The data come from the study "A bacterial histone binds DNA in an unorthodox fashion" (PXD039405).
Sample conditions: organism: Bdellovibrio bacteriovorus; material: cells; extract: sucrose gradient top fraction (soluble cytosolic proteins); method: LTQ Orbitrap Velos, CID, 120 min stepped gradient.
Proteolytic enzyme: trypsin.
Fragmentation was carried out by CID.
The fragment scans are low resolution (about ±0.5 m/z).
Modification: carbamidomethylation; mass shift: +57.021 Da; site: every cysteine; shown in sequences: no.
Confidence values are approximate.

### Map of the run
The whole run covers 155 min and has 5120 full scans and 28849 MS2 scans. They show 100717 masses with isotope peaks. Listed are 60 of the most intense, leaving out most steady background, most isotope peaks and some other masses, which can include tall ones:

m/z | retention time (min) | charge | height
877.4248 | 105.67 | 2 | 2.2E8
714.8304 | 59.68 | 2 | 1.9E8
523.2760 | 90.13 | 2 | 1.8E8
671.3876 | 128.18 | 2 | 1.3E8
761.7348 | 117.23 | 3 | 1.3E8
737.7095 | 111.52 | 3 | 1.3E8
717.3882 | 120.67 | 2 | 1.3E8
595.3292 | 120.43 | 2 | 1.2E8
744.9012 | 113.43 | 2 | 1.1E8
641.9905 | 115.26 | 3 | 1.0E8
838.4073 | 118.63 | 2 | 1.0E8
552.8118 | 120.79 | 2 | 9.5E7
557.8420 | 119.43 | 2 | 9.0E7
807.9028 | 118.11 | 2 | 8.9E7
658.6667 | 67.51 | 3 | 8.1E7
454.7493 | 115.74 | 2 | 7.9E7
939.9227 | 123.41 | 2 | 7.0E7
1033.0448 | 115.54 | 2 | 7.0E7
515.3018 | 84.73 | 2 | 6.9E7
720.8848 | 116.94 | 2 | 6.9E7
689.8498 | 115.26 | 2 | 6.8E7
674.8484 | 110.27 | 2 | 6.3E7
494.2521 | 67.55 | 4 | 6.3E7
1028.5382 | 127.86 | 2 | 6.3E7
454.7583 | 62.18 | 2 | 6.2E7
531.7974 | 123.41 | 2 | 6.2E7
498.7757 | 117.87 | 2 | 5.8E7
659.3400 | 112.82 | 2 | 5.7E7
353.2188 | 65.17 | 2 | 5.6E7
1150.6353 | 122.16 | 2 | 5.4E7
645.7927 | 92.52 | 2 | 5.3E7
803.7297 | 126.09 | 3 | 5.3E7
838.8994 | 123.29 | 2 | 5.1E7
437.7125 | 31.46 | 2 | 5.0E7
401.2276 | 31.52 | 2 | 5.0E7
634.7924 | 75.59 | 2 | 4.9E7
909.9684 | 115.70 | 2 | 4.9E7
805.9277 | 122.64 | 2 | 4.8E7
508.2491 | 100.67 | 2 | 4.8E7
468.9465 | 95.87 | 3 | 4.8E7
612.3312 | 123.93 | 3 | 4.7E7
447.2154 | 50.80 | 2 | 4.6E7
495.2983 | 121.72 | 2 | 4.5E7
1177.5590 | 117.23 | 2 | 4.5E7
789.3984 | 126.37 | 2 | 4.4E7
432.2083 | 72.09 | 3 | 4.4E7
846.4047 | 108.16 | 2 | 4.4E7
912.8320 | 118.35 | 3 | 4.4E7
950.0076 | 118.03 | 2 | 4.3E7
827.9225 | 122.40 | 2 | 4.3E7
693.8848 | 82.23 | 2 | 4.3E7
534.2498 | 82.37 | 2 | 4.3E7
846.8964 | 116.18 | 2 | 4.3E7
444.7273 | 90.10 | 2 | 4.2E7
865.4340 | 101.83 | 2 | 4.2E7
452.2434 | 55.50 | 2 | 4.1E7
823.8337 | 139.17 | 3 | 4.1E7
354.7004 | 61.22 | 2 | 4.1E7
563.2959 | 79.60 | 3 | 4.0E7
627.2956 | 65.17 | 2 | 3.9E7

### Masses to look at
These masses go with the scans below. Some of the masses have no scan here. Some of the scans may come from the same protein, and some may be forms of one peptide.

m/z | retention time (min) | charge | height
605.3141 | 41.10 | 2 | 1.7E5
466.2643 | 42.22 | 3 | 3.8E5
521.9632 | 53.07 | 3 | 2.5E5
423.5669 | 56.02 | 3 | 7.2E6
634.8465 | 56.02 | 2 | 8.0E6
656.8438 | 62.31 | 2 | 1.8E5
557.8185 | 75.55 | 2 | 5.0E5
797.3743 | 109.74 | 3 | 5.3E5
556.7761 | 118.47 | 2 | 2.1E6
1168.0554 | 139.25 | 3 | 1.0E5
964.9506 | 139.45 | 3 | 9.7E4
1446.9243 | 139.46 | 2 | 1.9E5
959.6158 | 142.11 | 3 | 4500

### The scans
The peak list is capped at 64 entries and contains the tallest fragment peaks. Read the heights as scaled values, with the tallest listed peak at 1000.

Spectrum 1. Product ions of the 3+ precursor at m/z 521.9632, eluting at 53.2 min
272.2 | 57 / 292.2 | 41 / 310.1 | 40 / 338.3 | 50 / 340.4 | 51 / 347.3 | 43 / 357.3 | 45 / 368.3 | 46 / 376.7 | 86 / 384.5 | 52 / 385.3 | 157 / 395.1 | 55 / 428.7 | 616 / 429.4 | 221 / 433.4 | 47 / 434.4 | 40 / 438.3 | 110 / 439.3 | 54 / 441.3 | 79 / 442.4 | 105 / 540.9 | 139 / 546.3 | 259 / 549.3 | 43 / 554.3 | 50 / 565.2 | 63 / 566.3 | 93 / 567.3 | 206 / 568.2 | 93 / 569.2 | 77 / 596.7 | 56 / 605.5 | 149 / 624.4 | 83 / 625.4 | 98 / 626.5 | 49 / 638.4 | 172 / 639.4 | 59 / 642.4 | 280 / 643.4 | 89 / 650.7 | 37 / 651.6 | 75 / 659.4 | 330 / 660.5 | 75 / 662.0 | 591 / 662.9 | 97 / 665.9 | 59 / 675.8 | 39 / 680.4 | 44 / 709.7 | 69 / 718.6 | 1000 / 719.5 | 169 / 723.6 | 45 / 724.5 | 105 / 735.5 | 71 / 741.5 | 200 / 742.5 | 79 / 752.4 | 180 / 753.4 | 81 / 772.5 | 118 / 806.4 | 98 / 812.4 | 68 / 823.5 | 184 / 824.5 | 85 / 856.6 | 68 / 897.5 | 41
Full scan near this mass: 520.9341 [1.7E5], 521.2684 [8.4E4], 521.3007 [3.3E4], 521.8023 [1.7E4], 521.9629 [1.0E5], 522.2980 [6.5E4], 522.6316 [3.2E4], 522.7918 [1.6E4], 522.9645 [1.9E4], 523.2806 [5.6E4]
Explained peaks: 338.3 [b(3)-NH3], 376.7 [y(6)²⁺], 438.3 [y(3)], 540.9 [y(10)²⁺], 549.3 [y(4)-H2O], 554.3 [b(5)-NH3], 567.3 [y(4)], 568.2 [y(4) M+1], 605.5 [y(11)²⁺], 624.4 [b(6)-H2O], 625.4 [b(6)-NH3], 626.5 [b(6)-NH3 M+1], 638.4 [y(5)], 639.4 [y(5) M+1], 642.4 [b(6)], 643.4 [b(6) M+1], 662.0 [y(12)²⁺], 718.6 [y(13)²⁺], 724.5 [b(7)-NH3], 741.5 [b(7)], 742.5 [b(7) M+1], 752.4 [y(6)], 753.4 [y(6) M+1], 806.4 [y(7)-NH3], 812.4 [b(8)], 823.5 [y(7)], 824.5 [y(7) M+1]
Top candidate: KLIESAVANAEYKK (secure, 99%)
Protein: Large ribosomal subunit protein uL22 (rplV, Q6MJ19)

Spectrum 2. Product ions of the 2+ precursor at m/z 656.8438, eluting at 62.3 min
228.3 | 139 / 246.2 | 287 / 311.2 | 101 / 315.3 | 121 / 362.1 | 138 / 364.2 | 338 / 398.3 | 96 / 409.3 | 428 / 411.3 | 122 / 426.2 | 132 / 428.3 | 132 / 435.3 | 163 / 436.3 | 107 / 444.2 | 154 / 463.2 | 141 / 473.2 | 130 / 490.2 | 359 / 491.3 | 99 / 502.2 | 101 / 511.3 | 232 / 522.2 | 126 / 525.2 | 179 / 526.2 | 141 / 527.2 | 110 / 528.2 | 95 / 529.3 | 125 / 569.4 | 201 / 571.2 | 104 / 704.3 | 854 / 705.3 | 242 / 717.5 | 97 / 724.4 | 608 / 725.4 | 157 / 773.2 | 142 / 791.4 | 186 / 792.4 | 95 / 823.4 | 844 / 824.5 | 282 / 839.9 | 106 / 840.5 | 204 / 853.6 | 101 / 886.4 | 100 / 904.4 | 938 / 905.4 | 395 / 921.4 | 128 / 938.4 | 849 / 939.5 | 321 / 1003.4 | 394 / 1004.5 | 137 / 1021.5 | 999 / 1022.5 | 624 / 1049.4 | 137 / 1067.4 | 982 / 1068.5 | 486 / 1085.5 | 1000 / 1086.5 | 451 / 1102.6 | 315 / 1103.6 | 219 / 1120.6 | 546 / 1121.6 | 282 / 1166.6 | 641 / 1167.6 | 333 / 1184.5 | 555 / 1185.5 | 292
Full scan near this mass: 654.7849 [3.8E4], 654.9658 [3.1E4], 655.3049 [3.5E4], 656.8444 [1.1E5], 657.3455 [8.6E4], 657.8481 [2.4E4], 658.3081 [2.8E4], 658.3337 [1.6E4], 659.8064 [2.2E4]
Explained peaks: 246.2 [y(2)], 409.3 [y(3)], 473.2 [b(4)-NH3], 490.2 [b(4)], 491.3 [b(4) M+1], 522.2 [y(4)], 571.2 [b(5)-H2O], 704.3 [b(6)], 705.3 [b(6) M+1], 724.4 [y(6)], 725.4 [y(6) M+1], 791.4 [b(7)], 792.4 [b(7) M+1], 823.4 [y(7)], 824.5 [y(7) M+1], 886.4 [b(8)-H2O], 904.4 [b(8)], 905.4 [b(8) M+1], 921.4 [y(8)-NH3], 938.4 [y(8)], 939.5 [y(8) M+1], 1049.4 [b(9)-H2O], 1067.4 [b(9)], 1068.5 [b(9) M+1], 1085.5 [y(9)], 1086.5 [y(9) M+1], 1166.6 [b(10)], 1167.6 [b(10) M+1], 1184.5 [y(10)], 1185.5 [y(10) M+1]
Top candidate: KVM(+15.99)DVDSLYVK (secure, 99%)
Protein: Large ribosomal subunit protein uL22 (rplV, Q6MJ19)

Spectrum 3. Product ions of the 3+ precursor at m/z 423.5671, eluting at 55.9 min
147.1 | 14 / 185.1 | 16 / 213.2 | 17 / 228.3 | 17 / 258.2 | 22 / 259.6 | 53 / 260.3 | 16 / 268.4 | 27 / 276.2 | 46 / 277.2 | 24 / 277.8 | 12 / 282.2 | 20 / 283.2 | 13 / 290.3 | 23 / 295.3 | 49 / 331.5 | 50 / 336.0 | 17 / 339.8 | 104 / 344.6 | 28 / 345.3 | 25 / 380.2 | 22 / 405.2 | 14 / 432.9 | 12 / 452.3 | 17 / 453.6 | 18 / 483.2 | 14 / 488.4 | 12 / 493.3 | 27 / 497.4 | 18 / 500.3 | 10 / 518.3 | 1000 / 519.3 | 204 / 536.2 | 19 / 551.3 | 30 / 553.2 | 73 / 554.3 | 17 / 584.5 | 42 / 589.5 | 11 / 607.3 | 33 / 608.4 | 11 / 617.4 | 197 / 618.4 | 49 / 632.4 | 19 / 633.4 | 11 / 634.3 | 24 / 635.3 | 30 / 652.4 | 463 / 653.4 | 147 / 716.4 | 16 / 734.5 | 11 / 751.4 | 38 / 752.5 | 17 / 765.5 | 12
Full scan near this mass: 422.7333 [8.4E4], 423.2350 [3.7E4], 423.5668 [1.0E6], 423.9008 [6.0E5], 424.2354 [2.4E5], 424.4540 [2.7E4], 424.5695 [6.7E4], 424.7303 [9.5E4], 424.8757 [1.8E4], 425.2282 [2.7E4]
Explained peaks: 258.2 [y(2)-H2O], 259.6 [y(4)²⁺], 276.2 [y(2)], 518.3 [y(4)], 519.3 [y(4) M+1], 553.2 [b(5)], 554.3 [b(5) M+1], 584.5 [y(10)²⁺], 617.4 [y(5)], 618.4 [y(5) M+1], 634.3 [b(6)-H2O], 635.3 [b(6)-NH3], 652.4 [b(6)], 653.4 [b(6) M+1], 751.4 [b(7)], 752.5 [b(7) M+1]
Top candidate: TSHINVVLEEK (secure, 99%)
Protein: Large ribosomal subunit protein uL22 (rplV, Q6MJ19)

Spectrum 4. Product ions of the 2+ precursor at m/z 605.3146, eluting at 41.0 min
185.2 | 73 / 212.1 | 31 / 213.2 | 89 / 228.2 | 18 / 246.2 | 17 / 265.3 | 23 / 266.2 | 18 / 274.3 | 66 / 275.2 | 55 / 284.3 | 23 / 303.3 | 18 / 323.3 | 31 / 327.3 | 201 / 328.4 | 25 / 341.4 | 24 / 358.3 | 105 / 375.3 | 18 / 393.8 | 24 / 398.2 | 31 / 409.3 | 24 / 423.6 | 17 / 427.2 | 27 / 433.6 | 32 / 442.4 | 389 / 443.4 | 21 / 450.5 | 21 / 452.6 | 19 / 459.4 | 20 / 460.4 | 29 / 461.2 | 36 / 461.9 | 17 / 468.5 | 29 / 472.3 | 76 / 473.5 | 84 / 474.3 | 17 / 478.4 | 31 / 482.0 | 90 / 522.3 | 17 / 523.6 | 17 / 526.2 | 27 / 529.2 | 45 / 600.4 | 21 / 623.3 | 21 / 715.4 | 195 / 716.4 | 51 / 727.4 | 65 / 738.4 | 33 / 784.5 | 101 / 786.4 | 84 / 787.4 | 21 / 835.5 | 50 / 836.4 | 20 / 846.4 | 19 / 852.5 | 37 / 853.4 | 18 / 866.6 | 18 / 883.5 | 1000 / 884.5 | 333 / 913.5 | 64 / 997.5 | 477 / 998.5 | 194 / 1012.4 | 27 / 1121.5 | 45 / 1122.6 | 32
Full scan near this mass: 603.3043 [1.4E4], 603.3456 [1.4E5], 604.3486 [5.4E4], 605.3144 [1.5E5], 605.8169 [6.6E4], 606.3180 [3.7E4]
Explained peaks: 185.2 [a(2)], 213.2 [b(2)], 327.3 [b(3)], 358.3 [y(3)], 393.8 [y(7)²⁺], 442.4 [y(8)²⁺], 472.3 [y(4)], 478.4 [b(5)-NH3], 600.4 [y(5)], 715.4 [y(6)], 716.4 [y(6) M+1], 738.4 [b(7)], 786.4 [y(7)], 787.4 [y(7) M+1], 835.5 [b(8)-NH3], 836.4 [b(8)-NH3 M+1], 852.5 [b(8)], 853.4 [b(8) M+1], 883.5 [y(8)], 884.5 [y(8) M+1], 997.5 [y(9)], 998.5 [y(9) M+1]
Top candidate: VINPADQNPNK (secure, 99%)
Protein: Uncharacterized protein (B9G79_09625, A0A1Z3NDF4)

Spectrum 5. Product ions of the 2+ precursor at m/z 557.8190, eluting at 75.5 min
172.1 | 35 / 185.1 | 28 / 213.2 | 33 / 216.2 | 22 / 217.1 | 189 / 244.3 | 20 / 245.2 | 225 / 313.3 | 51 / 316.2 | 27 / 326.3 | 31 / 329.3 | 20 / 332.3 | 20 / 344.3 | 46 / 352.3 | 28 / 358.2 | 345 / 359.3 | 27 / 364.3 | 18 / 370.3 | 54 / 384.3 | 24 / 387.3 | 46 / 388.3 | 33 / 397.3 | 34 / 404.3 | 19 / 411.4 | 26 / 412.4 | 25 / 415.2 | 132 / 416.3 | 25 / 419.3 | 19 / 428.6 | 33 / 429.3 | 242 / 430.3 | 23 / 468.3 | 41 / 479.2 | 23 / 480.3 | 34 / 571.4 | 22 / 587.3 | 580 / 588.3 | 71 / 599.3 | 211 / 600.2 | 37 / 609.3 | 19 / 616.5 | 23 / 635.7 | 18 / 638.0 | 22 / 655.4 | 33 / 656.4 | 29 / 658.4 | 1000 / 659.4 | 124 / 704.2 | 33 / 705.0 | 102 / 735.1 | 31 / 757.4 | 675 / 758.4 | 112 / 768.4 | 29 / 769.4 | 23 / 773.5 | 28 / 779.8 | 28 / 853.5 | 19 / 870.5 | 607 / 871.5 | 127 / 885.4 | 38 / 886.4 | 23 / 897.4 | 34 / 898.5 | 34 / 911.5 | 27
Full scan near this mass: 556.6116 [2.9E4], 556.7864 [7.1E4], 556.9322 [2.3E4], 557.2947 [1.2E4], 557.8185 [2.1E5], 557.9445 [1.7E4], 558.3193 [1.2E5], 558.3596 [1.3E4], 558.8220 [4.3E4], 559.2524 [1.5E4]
Explained peaks: 217.1 [a(2)], 245.2 [b(2)], 332.3 [y(4)], 358.2 [b(3)], 359.3 [b(3) M+1], 419.3 [y(5)], 429.3 [a(4)], 571.4 [a(6)], 587.3 [y(7)], 588.3 [y(7) M+1], 599.3 [b(6)], 600.2 [b(6) M+1], 658.4 [y(8)], 659.4 [y(8) M+1], 757.4 [y(9)], 758.4 [y(9) M+1], 853.5 [y(10)-NH3], 870.5 [y(10)], 871.5 [y(10) M+1], 911.5 [b(10)]
Top candidate: MIIVAAPSGAGK (secure, 99%)
Protein: Guanylate kinase (gmk, P60549)

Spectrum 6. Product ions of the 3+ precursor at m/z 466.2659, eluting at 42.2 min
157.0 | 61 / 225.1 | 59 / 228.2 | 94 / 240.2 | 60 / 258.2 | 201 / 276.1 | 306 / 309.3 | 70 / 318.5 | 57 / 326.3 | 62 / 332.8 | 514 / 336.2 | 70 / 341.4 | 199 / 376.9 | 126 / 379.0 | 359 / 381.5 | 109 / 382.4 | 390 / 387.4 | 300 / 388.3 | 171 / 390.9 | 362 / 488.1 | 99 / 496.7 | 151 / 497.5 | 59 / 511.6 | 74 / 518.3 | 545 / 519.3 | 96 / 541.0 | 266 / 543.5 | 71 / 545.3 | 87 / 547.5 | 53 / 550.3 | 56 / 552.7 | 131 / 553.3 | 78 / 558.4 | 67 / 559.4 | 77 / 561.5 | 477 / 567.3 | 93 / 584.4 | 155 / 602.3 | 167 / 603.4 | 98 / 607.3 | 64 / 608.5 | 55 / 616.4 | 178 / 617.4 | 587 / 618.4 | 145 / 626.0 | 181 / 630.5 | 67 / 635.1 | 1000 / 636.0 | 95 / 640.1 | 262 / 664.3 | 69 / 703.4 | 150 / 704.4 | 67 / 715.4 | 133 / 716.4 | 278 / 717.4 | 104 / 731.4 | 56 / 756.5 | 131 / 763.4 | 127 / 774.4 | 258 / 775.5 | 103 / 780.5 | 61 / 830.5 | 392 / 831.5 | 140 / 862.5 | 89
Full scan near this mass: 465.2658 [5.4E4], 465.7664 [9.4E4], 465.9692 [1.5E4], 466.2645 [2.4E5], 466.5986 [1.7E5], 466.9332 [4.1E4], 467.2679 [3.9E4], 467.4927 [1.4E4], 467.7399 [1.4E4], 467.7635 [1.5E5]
Compared with scan 3, this peptide measures about 128.10 Da heavier. Recurring here: scan 3's y(2), y(4), y(5) and y(10)²⁺. Shifted by that mass: scan 3's b(6) to 780.5 (b(7) here).
Explained peaks: 276.1 [y(2)], 309.3 [y(5)²⁺], 341.4 [b(6)²⁺], 390.9 [b(7)²⁺], 518.3 [y(4)], 519.3 [y(4) M+1], 541.0 [y(9)²⁺], 550.3 [b(5)-NH3], 561.5 [b(10)²⁺], 567.3 [b(5)], 584.4 [y(10)²⁺], 617.4 [y(5)], 618.4 [y(5) M+1], 626.0 [b(11)²⁺ or y(11)-H2O²⁺], 635.1 [y(11)²⁺], 664.3 [b(6)-NH3], 716.4 [y(6)], 717.4 [y(6) M+1], 780.5 [b(7)], 830.5 [y(7)], 831.5 [y(7) M+1], 862.5 [b(8)-NH3]
Top candidate: KTSHINVVLEEK (secure, 99%)
Protein: Large ribosomal subunit protein uL22 (rplV, Q6MJ19)

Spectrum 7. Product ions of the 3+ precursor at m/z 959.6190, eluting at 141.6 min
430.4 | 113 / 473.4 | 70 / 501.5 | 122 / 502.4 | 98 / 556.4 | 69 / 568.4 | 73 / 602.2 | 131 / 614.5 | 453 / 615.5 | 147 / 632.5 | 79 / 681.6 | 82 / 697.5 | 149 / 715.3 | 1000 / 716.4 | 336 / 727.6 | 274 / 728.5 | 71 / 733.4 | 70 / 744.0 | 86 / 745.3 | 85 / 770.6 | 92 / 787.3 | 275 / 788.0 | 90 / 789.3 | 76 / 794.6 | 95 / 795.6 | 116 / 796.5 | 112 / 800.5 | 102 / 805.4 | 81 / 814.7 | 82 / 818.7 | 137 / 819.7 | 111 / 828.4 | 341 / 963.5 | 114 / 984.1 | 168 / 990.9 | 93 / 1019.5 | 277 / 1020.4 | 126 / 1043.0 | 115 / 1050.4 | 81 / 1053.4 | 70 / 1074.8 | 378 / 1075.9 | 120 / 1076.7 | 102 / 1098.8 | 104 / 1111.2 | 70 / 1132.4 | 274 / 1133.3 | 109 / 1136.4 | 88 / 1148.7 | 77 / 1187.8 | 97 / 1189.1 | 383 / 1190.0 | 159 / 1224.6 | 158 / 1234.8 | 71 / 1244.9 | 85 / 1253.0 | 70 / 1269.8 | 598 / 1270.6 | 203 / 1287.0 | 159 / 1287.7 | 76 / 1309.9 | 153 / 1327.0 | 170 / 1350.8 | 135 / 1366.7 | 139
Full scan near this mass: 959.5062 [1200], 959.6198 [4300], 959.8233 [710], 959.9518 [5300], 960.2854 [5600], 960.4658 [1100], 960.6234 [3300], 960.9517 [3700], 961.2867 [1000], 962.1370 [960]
Explained peaks: 430.4 [y(4)], 501.5 [y(5)], 568.4 [b(5)], 614.5 [y(6)], 615.5 [y(6) M+1], 681.6 [b(6)], 727.6 [y(7)], 728.5 [y(7) M+1], 744.0 [y(14)²⁺], 787.3 [b(15)-H2O²⁺], 794.6 [b(7)], 984.1 [b(18)²⁺], 1019.5 [b(19)²⁺], 1074.8 [y(10)], 1098.8 [y(21)²⁺], 1132.4 [b(21)²⁺], 1148.7 [b(11)], 1187.8 [y(11)], 1189.1 [b(22)²⁺], 1224.6 [b(23)²⁺], 1269.8 [y(24)²⁺], 1287.0 [y(12)]
Top candidate: LLIPMILGLALIESLVIYALIIALGLK (secure, 99%)
Protein: ATP synthase subunit c (H, Q6MRR2)

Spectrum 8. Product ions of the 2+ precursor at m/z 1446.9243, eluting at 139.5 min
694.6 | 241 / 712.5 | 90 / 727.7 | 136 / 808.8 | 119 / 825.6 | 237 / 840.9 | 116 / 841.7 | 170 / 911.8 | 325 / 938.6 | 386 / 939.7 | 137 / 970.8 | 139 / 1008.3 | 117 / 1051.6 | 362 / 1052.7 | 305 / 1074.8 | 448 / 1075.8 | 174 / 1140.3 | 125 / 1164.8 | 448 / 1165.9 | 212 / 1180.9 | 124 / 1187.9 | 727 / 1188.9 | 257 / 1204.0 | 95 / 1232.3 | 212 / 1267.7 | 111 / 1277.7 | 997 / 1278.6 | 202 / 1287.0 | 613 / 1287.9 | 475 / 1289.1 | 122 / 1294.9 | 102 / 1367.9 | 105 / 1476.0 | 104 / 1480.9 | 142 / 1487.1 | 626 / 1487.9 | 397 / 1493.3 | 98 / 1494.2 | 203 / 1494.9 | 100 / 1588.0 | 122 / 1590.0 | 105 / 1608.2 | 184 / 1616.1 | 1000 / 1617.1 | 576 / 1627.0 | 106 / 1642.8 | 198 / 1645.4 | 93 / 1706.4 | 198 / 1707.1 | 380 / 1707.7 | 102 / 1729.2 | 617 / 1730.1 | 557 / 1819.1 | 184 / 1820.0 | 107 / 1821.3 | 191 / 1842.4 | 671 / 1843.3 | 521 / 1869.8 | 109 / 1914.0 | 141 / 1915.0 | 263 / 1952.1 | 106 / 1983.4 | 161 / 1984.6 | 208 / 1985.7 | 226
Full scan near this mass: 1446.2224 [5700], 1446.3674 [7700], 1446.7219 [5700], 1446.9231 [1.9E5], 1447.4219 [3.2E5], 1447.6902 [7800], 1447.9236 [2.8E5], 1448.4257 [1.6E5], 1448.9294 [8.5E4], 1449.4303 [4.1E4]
Compared with scan 7, this peptide measures about 16.00 Da heavier. Recurring here: that scan's y(7), y(10), y(11) and y(12). Moved by the same mass, divided by the ion's charge: scan 7's b(11) to 1164.8, y(24)²⁺ to 1277.7.
Explained peaks: 727.7 [y(7)], 808.8 [y(15)²⁺], 911.8 [y(9)], 1074.8 [y(10)], 1075.8 [y(10) M+1], 1164.8 [b(11)], 1165.9 [b(11) M+1], 1187.9 [y(11)], 1188.9 [y(11) M+1], 1277.7 [y(24)²⁺], 1287.0 [y(12)], 1287.9 [y(12) M+1], 1476.0 [b(14)-H2O], 1487.1 [y(14)], 1487.9 [y(14) M+1], 1616.1 [y(15)], 1617.1 [y(15) M+1], 1729.2 [y(16)], 1730.1 [y(16) M+1], 1819.1 [b(17)], 1820.0 [b(17) M+1], 1842.4 [y(17)], 1843.3 [y(17) M+1]
Top candidate: LLIPM(+15.99)ILGLALIESLVIYALIIALGLK (probable, 90%)
Protein: ATP synthase subunit c (H, Q6MRR2)

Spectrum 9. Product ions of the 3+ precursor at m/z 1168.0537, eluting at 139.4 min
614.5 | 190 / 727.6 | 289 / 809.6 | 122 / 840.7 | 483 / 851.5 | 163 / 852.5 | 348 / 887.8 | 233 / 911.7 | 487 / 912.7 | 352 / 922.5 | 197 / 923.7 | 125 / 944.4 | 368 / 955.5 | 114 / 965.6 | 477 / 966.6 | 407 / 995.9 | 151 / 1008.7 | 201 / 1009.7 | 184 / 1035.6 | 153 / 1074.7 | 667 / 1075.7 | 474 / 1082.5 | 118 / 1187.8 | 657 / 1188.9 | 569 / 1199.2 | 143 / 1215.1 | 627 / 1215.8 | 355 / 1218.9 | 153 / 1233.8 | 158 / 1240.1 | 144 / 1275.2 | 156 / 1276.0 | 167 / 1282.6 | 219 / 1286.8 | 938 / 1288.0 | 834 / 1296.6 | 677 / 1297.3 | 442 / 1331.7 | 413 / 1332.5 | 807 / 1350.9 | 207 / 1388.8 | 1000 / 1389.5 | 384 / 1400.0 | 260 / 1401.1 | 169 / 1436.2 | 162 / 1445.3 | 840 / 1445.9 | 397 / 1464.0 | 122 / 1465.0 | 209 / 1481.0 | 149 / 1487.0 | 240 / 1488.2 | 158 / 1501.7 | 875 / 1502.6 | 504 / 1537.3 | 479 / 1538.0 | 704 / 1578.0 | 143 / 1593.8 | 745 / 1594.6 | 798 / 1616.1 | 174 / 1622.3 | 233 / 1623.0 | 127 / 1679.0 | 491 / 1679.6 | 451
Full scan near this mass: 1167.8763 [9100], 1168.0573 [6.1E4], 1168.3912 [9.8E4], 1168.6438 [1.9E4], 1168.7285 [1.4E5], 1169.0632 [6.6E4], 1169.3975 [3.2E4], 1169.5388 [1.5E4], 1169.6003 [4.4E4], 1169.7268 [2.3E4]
Compared with scan 7, the neutral mass is about 625.30 Da heavier. Recurring here: scan 7's y(6), y(7), y(10), y(11) and y(12). Shifted by that mass, divided by the ion's charge: scan 7's b(18)²⁺ to 1296.6 (b(25)²⁺ here), b(19)²⁺ to 1331.7 (b(26)²⁺ here), b(21)²⁺ to 1445.3 (b(28)²⁺ here), b(22)²⁺ to 1501.7 (b(29)²⁺ here), b(23)²⁺ to 1537.3 (b(30)²⁺ here).
Explained peaks: 614.5 [y(6)], 727.6 [y(7)], 840.7 [y(8)], 852.5 [b(9)], 887.8 [b(18)²⁺], 911.7 [y(9)], 912.7 [y(9) M+1], 944.4 [b(19)²⁺], 965.6 [b(10)], 1008.7 [b(20)²⁺], 1074.7 [y(10)], 1075.7 [y(10) M+1], 1187.8 [y(11)], 1188.9 [y(11) M+1], 1215.1 [b(24)²⁺], 1286.8 [y(12)], 1288.0 [y(12) M+1], 1296.6 [b(25)²⁺], 1331.7 [b(26)²⁺], 1388.8 [b(27)²⁺], 1400.0 [y(13)], 1401.1 [y(13) M+1], 1436.2 [b(28)-H2O²⁺], 1445.3 [b(28)²⁺], 1487.0 [y(14)], 1501.7 [b(29)²⁺], 1537.3 [b(30)²⁺], 1593.8 [b(31)²⁺], 1616.1 [y(15)], 1622.3 [b(32)²⁺], 1679.0 [b(33)²⁺]
Top candidate: NPAASGKLLIPMILGLALIESLVIYALIIALGLK (secure, 99%)
Protein: ATP synthase subunit c (H, Q6MRR2)

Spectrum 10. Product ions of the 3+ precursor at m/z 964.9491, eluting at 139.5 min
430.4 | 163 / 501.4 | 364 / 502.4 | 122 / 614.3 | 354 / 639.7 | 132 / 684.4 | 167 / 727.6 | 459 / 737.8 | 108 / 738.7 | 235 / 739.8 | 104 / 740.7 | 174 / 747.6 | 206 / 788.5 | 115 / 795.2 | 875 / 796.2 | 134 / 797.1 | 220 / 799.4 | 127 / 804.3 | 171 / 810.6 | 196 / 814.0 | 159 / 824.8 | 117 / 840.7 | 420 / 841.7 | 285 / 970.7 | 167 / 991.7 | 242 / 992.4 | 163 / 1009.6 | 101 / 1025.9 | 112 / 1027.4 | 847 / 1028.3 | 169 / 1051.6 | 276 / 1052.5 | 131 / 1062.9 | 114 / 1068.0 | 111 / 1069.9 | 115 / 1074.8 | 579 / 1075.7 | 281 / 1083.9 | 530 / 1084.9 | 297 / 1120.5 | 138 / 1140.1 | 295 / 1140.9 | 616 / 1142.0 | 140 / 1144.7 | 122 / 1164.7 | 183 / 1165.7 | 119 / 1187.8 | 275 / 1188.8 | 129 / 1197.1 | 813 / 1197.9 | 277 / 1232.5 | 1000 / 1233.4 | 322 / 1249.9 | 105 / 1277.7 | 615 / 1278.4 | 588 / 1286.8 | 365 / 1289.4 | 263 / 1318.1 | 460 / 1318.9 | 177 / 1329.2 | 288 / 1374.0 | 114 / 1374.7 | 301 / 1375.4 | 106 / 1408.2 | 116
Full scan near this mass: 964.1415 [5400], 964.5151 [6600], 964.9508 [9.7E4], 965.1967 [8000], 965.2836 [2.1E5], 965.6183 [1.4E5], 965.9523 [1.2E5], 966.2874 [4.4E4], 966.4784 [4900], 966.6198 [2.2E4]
The same neutral mass as scan 8, in a different charge state and at about the same time. Shared peaks include that scan's b(11), y(7), y(10), y(11) and y(12).
Explained peaks: 430.4 [y(4)], 501.4 [y(5)], 502.4 [y(5) M+1], 614.3 [y(6)], 727.6 [y(7)], 738.7 [b(14)-H2O²⁺], 747.6 [b(14)²⁺], 795.2 [b(15)-H2O²⁺], 804.3 [b(15)²⁺], 810.6 [b(7)], 840.7 [y(8)], 841.7 [y(8) M+1], 991.7 [b(18)²⁺], 1027.4 [b(19)²⁺], 1051.6 [b(10)], 1052.5 [b(10) M+1], 1074.8 [y(10)], 1075.7 [y(10) M+1], 1083.9 [b(20)²⁺], 1164.7 [b(11)], 1165.7 [b(11) M+1], 1187.8 [y(11)], 1188.8 [y(11) M+1], 1197.1 [b(22)²⁺], 1232.5 [b(23)²⁺], 1249.9 [a(12)], 1277.7 [y(24)²⁺ or b(12)], 1286.8 [y(12)], 1374.0 [b(26)²⁺]
Top candidate: LLIPM(+15.99)ILGLALIESLVIYALIIALGLK (probable, 90%)
Protein: ATP synthase subunit c (H, Q6MRR2)

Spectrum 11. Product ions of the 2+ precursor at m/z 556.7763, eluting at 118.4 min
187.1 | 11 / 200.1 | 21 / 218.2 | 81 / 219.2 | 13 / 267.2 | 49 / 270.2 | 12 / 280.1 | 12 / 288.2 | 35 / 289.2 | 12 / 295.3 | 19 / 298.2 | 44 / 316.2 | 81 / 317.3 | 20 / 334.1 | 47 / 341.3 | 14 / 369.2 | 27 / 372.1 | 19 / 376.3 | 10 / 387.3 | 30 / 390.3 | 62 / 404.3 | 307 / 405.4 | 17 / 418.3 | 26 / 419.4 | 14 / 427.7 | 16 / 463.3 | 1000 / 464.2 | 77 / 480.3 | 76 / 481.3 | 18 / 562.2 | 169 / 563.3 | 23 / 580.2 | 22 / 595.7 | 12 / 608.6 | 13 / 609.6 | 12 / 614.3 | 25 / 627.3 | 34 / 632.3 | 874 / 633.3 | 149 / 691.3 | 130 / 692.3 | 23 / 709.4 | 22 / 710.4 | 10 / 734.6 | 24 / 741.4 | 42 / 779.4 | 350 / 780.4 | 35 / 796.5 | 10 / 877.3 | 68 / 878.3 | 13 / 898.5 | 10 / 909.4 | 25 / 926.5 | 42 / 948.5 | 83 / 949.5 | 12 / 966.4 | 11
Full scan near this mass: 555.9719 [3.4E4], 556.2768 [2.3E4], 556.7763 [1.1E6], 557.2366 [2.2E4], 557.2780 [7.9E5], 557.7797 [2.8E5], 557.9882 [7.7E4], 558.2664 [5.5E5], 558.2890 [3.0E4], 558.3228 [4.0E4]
Explained peaks: 200.1 [y(2)-H2O], 218.2 [y(2)], 267.2 [y(4)²⁺], 316.2 [b(3)-H2O], 334.1 [b(3)], 390.3 [y(6)²⁺], 404.3 [y(3)], 405.4 [y(3) M+1], 562.2 [b(5)-H2O], 580.2 [b(5)], 614.3 [y(5)-H2O], 632.3 [y(5)], 633.3 [y(5) M+1], 691.3 [b(6)-H2O], 692.3 [b(6)-H2O M+1], 709.4 [b(6)], 710.4 [b(6) M+1], 779.4 [y(6)], 780.4 [y(6) M+1], 877.3 [b(7)-H2O], 878.3 [b(7)-H2O M+1], 909.4 [y(7)-NH3], 926.5 [y(7)], 948.5 [b(8)-H2O], 949.5 [b(8)-H2O M+1]
Top candidate: EGFFVEWAK (secure, 99%)
Protein: Guanylate kinase (gmk, P60549)

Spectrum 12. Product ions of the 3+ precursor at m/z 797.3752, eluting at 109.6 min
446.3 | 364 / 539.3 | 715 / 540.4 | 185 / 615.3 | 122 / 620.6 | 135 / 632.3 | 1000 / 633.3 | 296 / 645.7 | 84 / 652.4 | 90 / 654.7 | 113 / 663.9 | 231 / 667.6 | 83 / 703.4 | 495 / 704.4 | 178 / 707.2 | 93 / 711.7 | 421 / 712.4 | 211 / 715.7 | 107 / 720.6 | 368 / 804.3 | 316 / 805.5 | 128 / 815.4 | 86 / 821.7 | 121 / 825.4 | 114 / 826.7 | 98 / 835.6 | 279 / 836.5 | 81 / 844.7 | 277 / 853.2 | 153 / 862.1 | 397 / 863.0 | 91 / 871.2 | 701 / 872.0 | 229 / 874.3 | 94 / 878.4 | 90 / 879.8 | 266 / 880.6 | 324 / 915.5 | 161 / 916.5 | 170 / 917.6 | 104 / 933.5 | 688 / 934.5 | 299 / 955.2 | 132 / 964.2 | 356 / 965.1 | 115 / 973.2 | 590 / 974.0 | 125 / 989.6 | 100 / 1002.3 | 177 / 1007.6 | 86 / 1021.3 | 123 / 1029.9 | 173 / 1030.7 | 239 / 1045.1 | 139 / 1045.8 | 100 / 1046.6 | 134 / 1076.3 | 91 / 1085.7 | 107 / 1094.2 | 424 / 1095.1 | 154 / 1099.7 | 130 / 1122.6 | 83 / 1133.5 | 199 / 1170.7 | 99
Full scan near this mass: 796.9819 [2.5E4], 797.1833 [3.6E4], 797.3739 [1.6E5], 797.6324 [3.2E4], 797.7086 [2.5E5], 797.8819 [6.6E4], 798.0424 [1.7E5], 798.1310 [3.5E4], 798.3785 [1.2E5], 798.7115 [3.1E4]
Explained peaks: 446.3 [y(4)], 615.3 [y(5)-NH3], 632.3 [y(5)], 633.3 [y(5) M+1], 703.4 [y(6)], 704.4 [y(6) M+1], 804.3 [y(7)], 805.5 [y(7) M+1], 844.7 [b(15)²⁺], 879.8 [b(16)²⁺], 915.5 [y(8)-H2O], 916.5 [y(8)-NH3], 917.6 [y(8)-NH3 M+1], 933.5 [y(8)], 934.5 [y(8) M+1], 973.2 [b(17)²⁺], 1007.6 [b(9)], 1029.9 [b(18)²⁺], 1046.6 [y(9)], 1094.2 [b(19)²⁺], 1122.6 [b(20)²⁺], 1133.5 [y(10)]
Top candidate: VHTNFYGTSYSSLETAWNQGK (secure, 99%)
Protein: Guanylate kinase (gmk, P60549)

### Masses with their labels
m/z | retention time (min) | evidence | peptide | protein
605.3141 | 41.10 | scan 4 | VINPADQNPNK | Uncharacterized protein (A0A1Z3NDF4)
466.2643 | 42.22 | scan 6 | KTSHINVVLEEK | rplV
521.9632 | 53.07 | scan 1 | KLIESAVANAEYKK | rplV
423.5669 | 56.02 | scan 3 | TSHINVVLEEK | rplV
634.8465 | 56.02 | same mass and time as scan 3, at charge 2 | TSHINVVLEEK | rplV
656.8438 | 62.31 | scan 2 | KVM(+15.99)DVDSLYVK | rplV
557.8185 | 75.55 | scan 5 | MIIVAAPSGAGK | gmk
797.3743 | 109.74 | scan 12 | VHTNFYGTSYSSLETAWNQGK | gmk
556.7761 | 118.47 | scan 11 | EGFFVEWAK | gmk
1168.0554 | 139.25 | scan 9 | NPAASGKLLIPMILGLALIESLVIYALIIALGLK | H
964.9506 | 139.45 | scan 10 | LLIPM(+15.99)ILGLALIESLVIYALIIALGLK | H
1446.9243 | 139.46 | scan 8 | LLIPM(+15.99)ILGLALIESLVIYALIIALGLK | H
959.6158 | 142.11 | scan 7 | LLIPMILGLALIESLVIYALIIALGLK | H

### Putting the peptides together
- Scans 1, 2, 3 and 6: 4 peptides of Large ribosomal subunit protein uL22 (rplV, Q6MJ19). These scans cover residues 49-72 and 99-110 of its 110 residues.
- Scans 5, 11 and 12: 3 peptides of Guanylate kinase (gmk, P60549). These scans cover residues 5-16 and 65-94 of its 185 residues.
- Scans 7, 8, 9 and 10: 2 peptides of ATP synthase subunit c (H, Q6MRR2). These scans cover residues 72-105 of its 105 residues.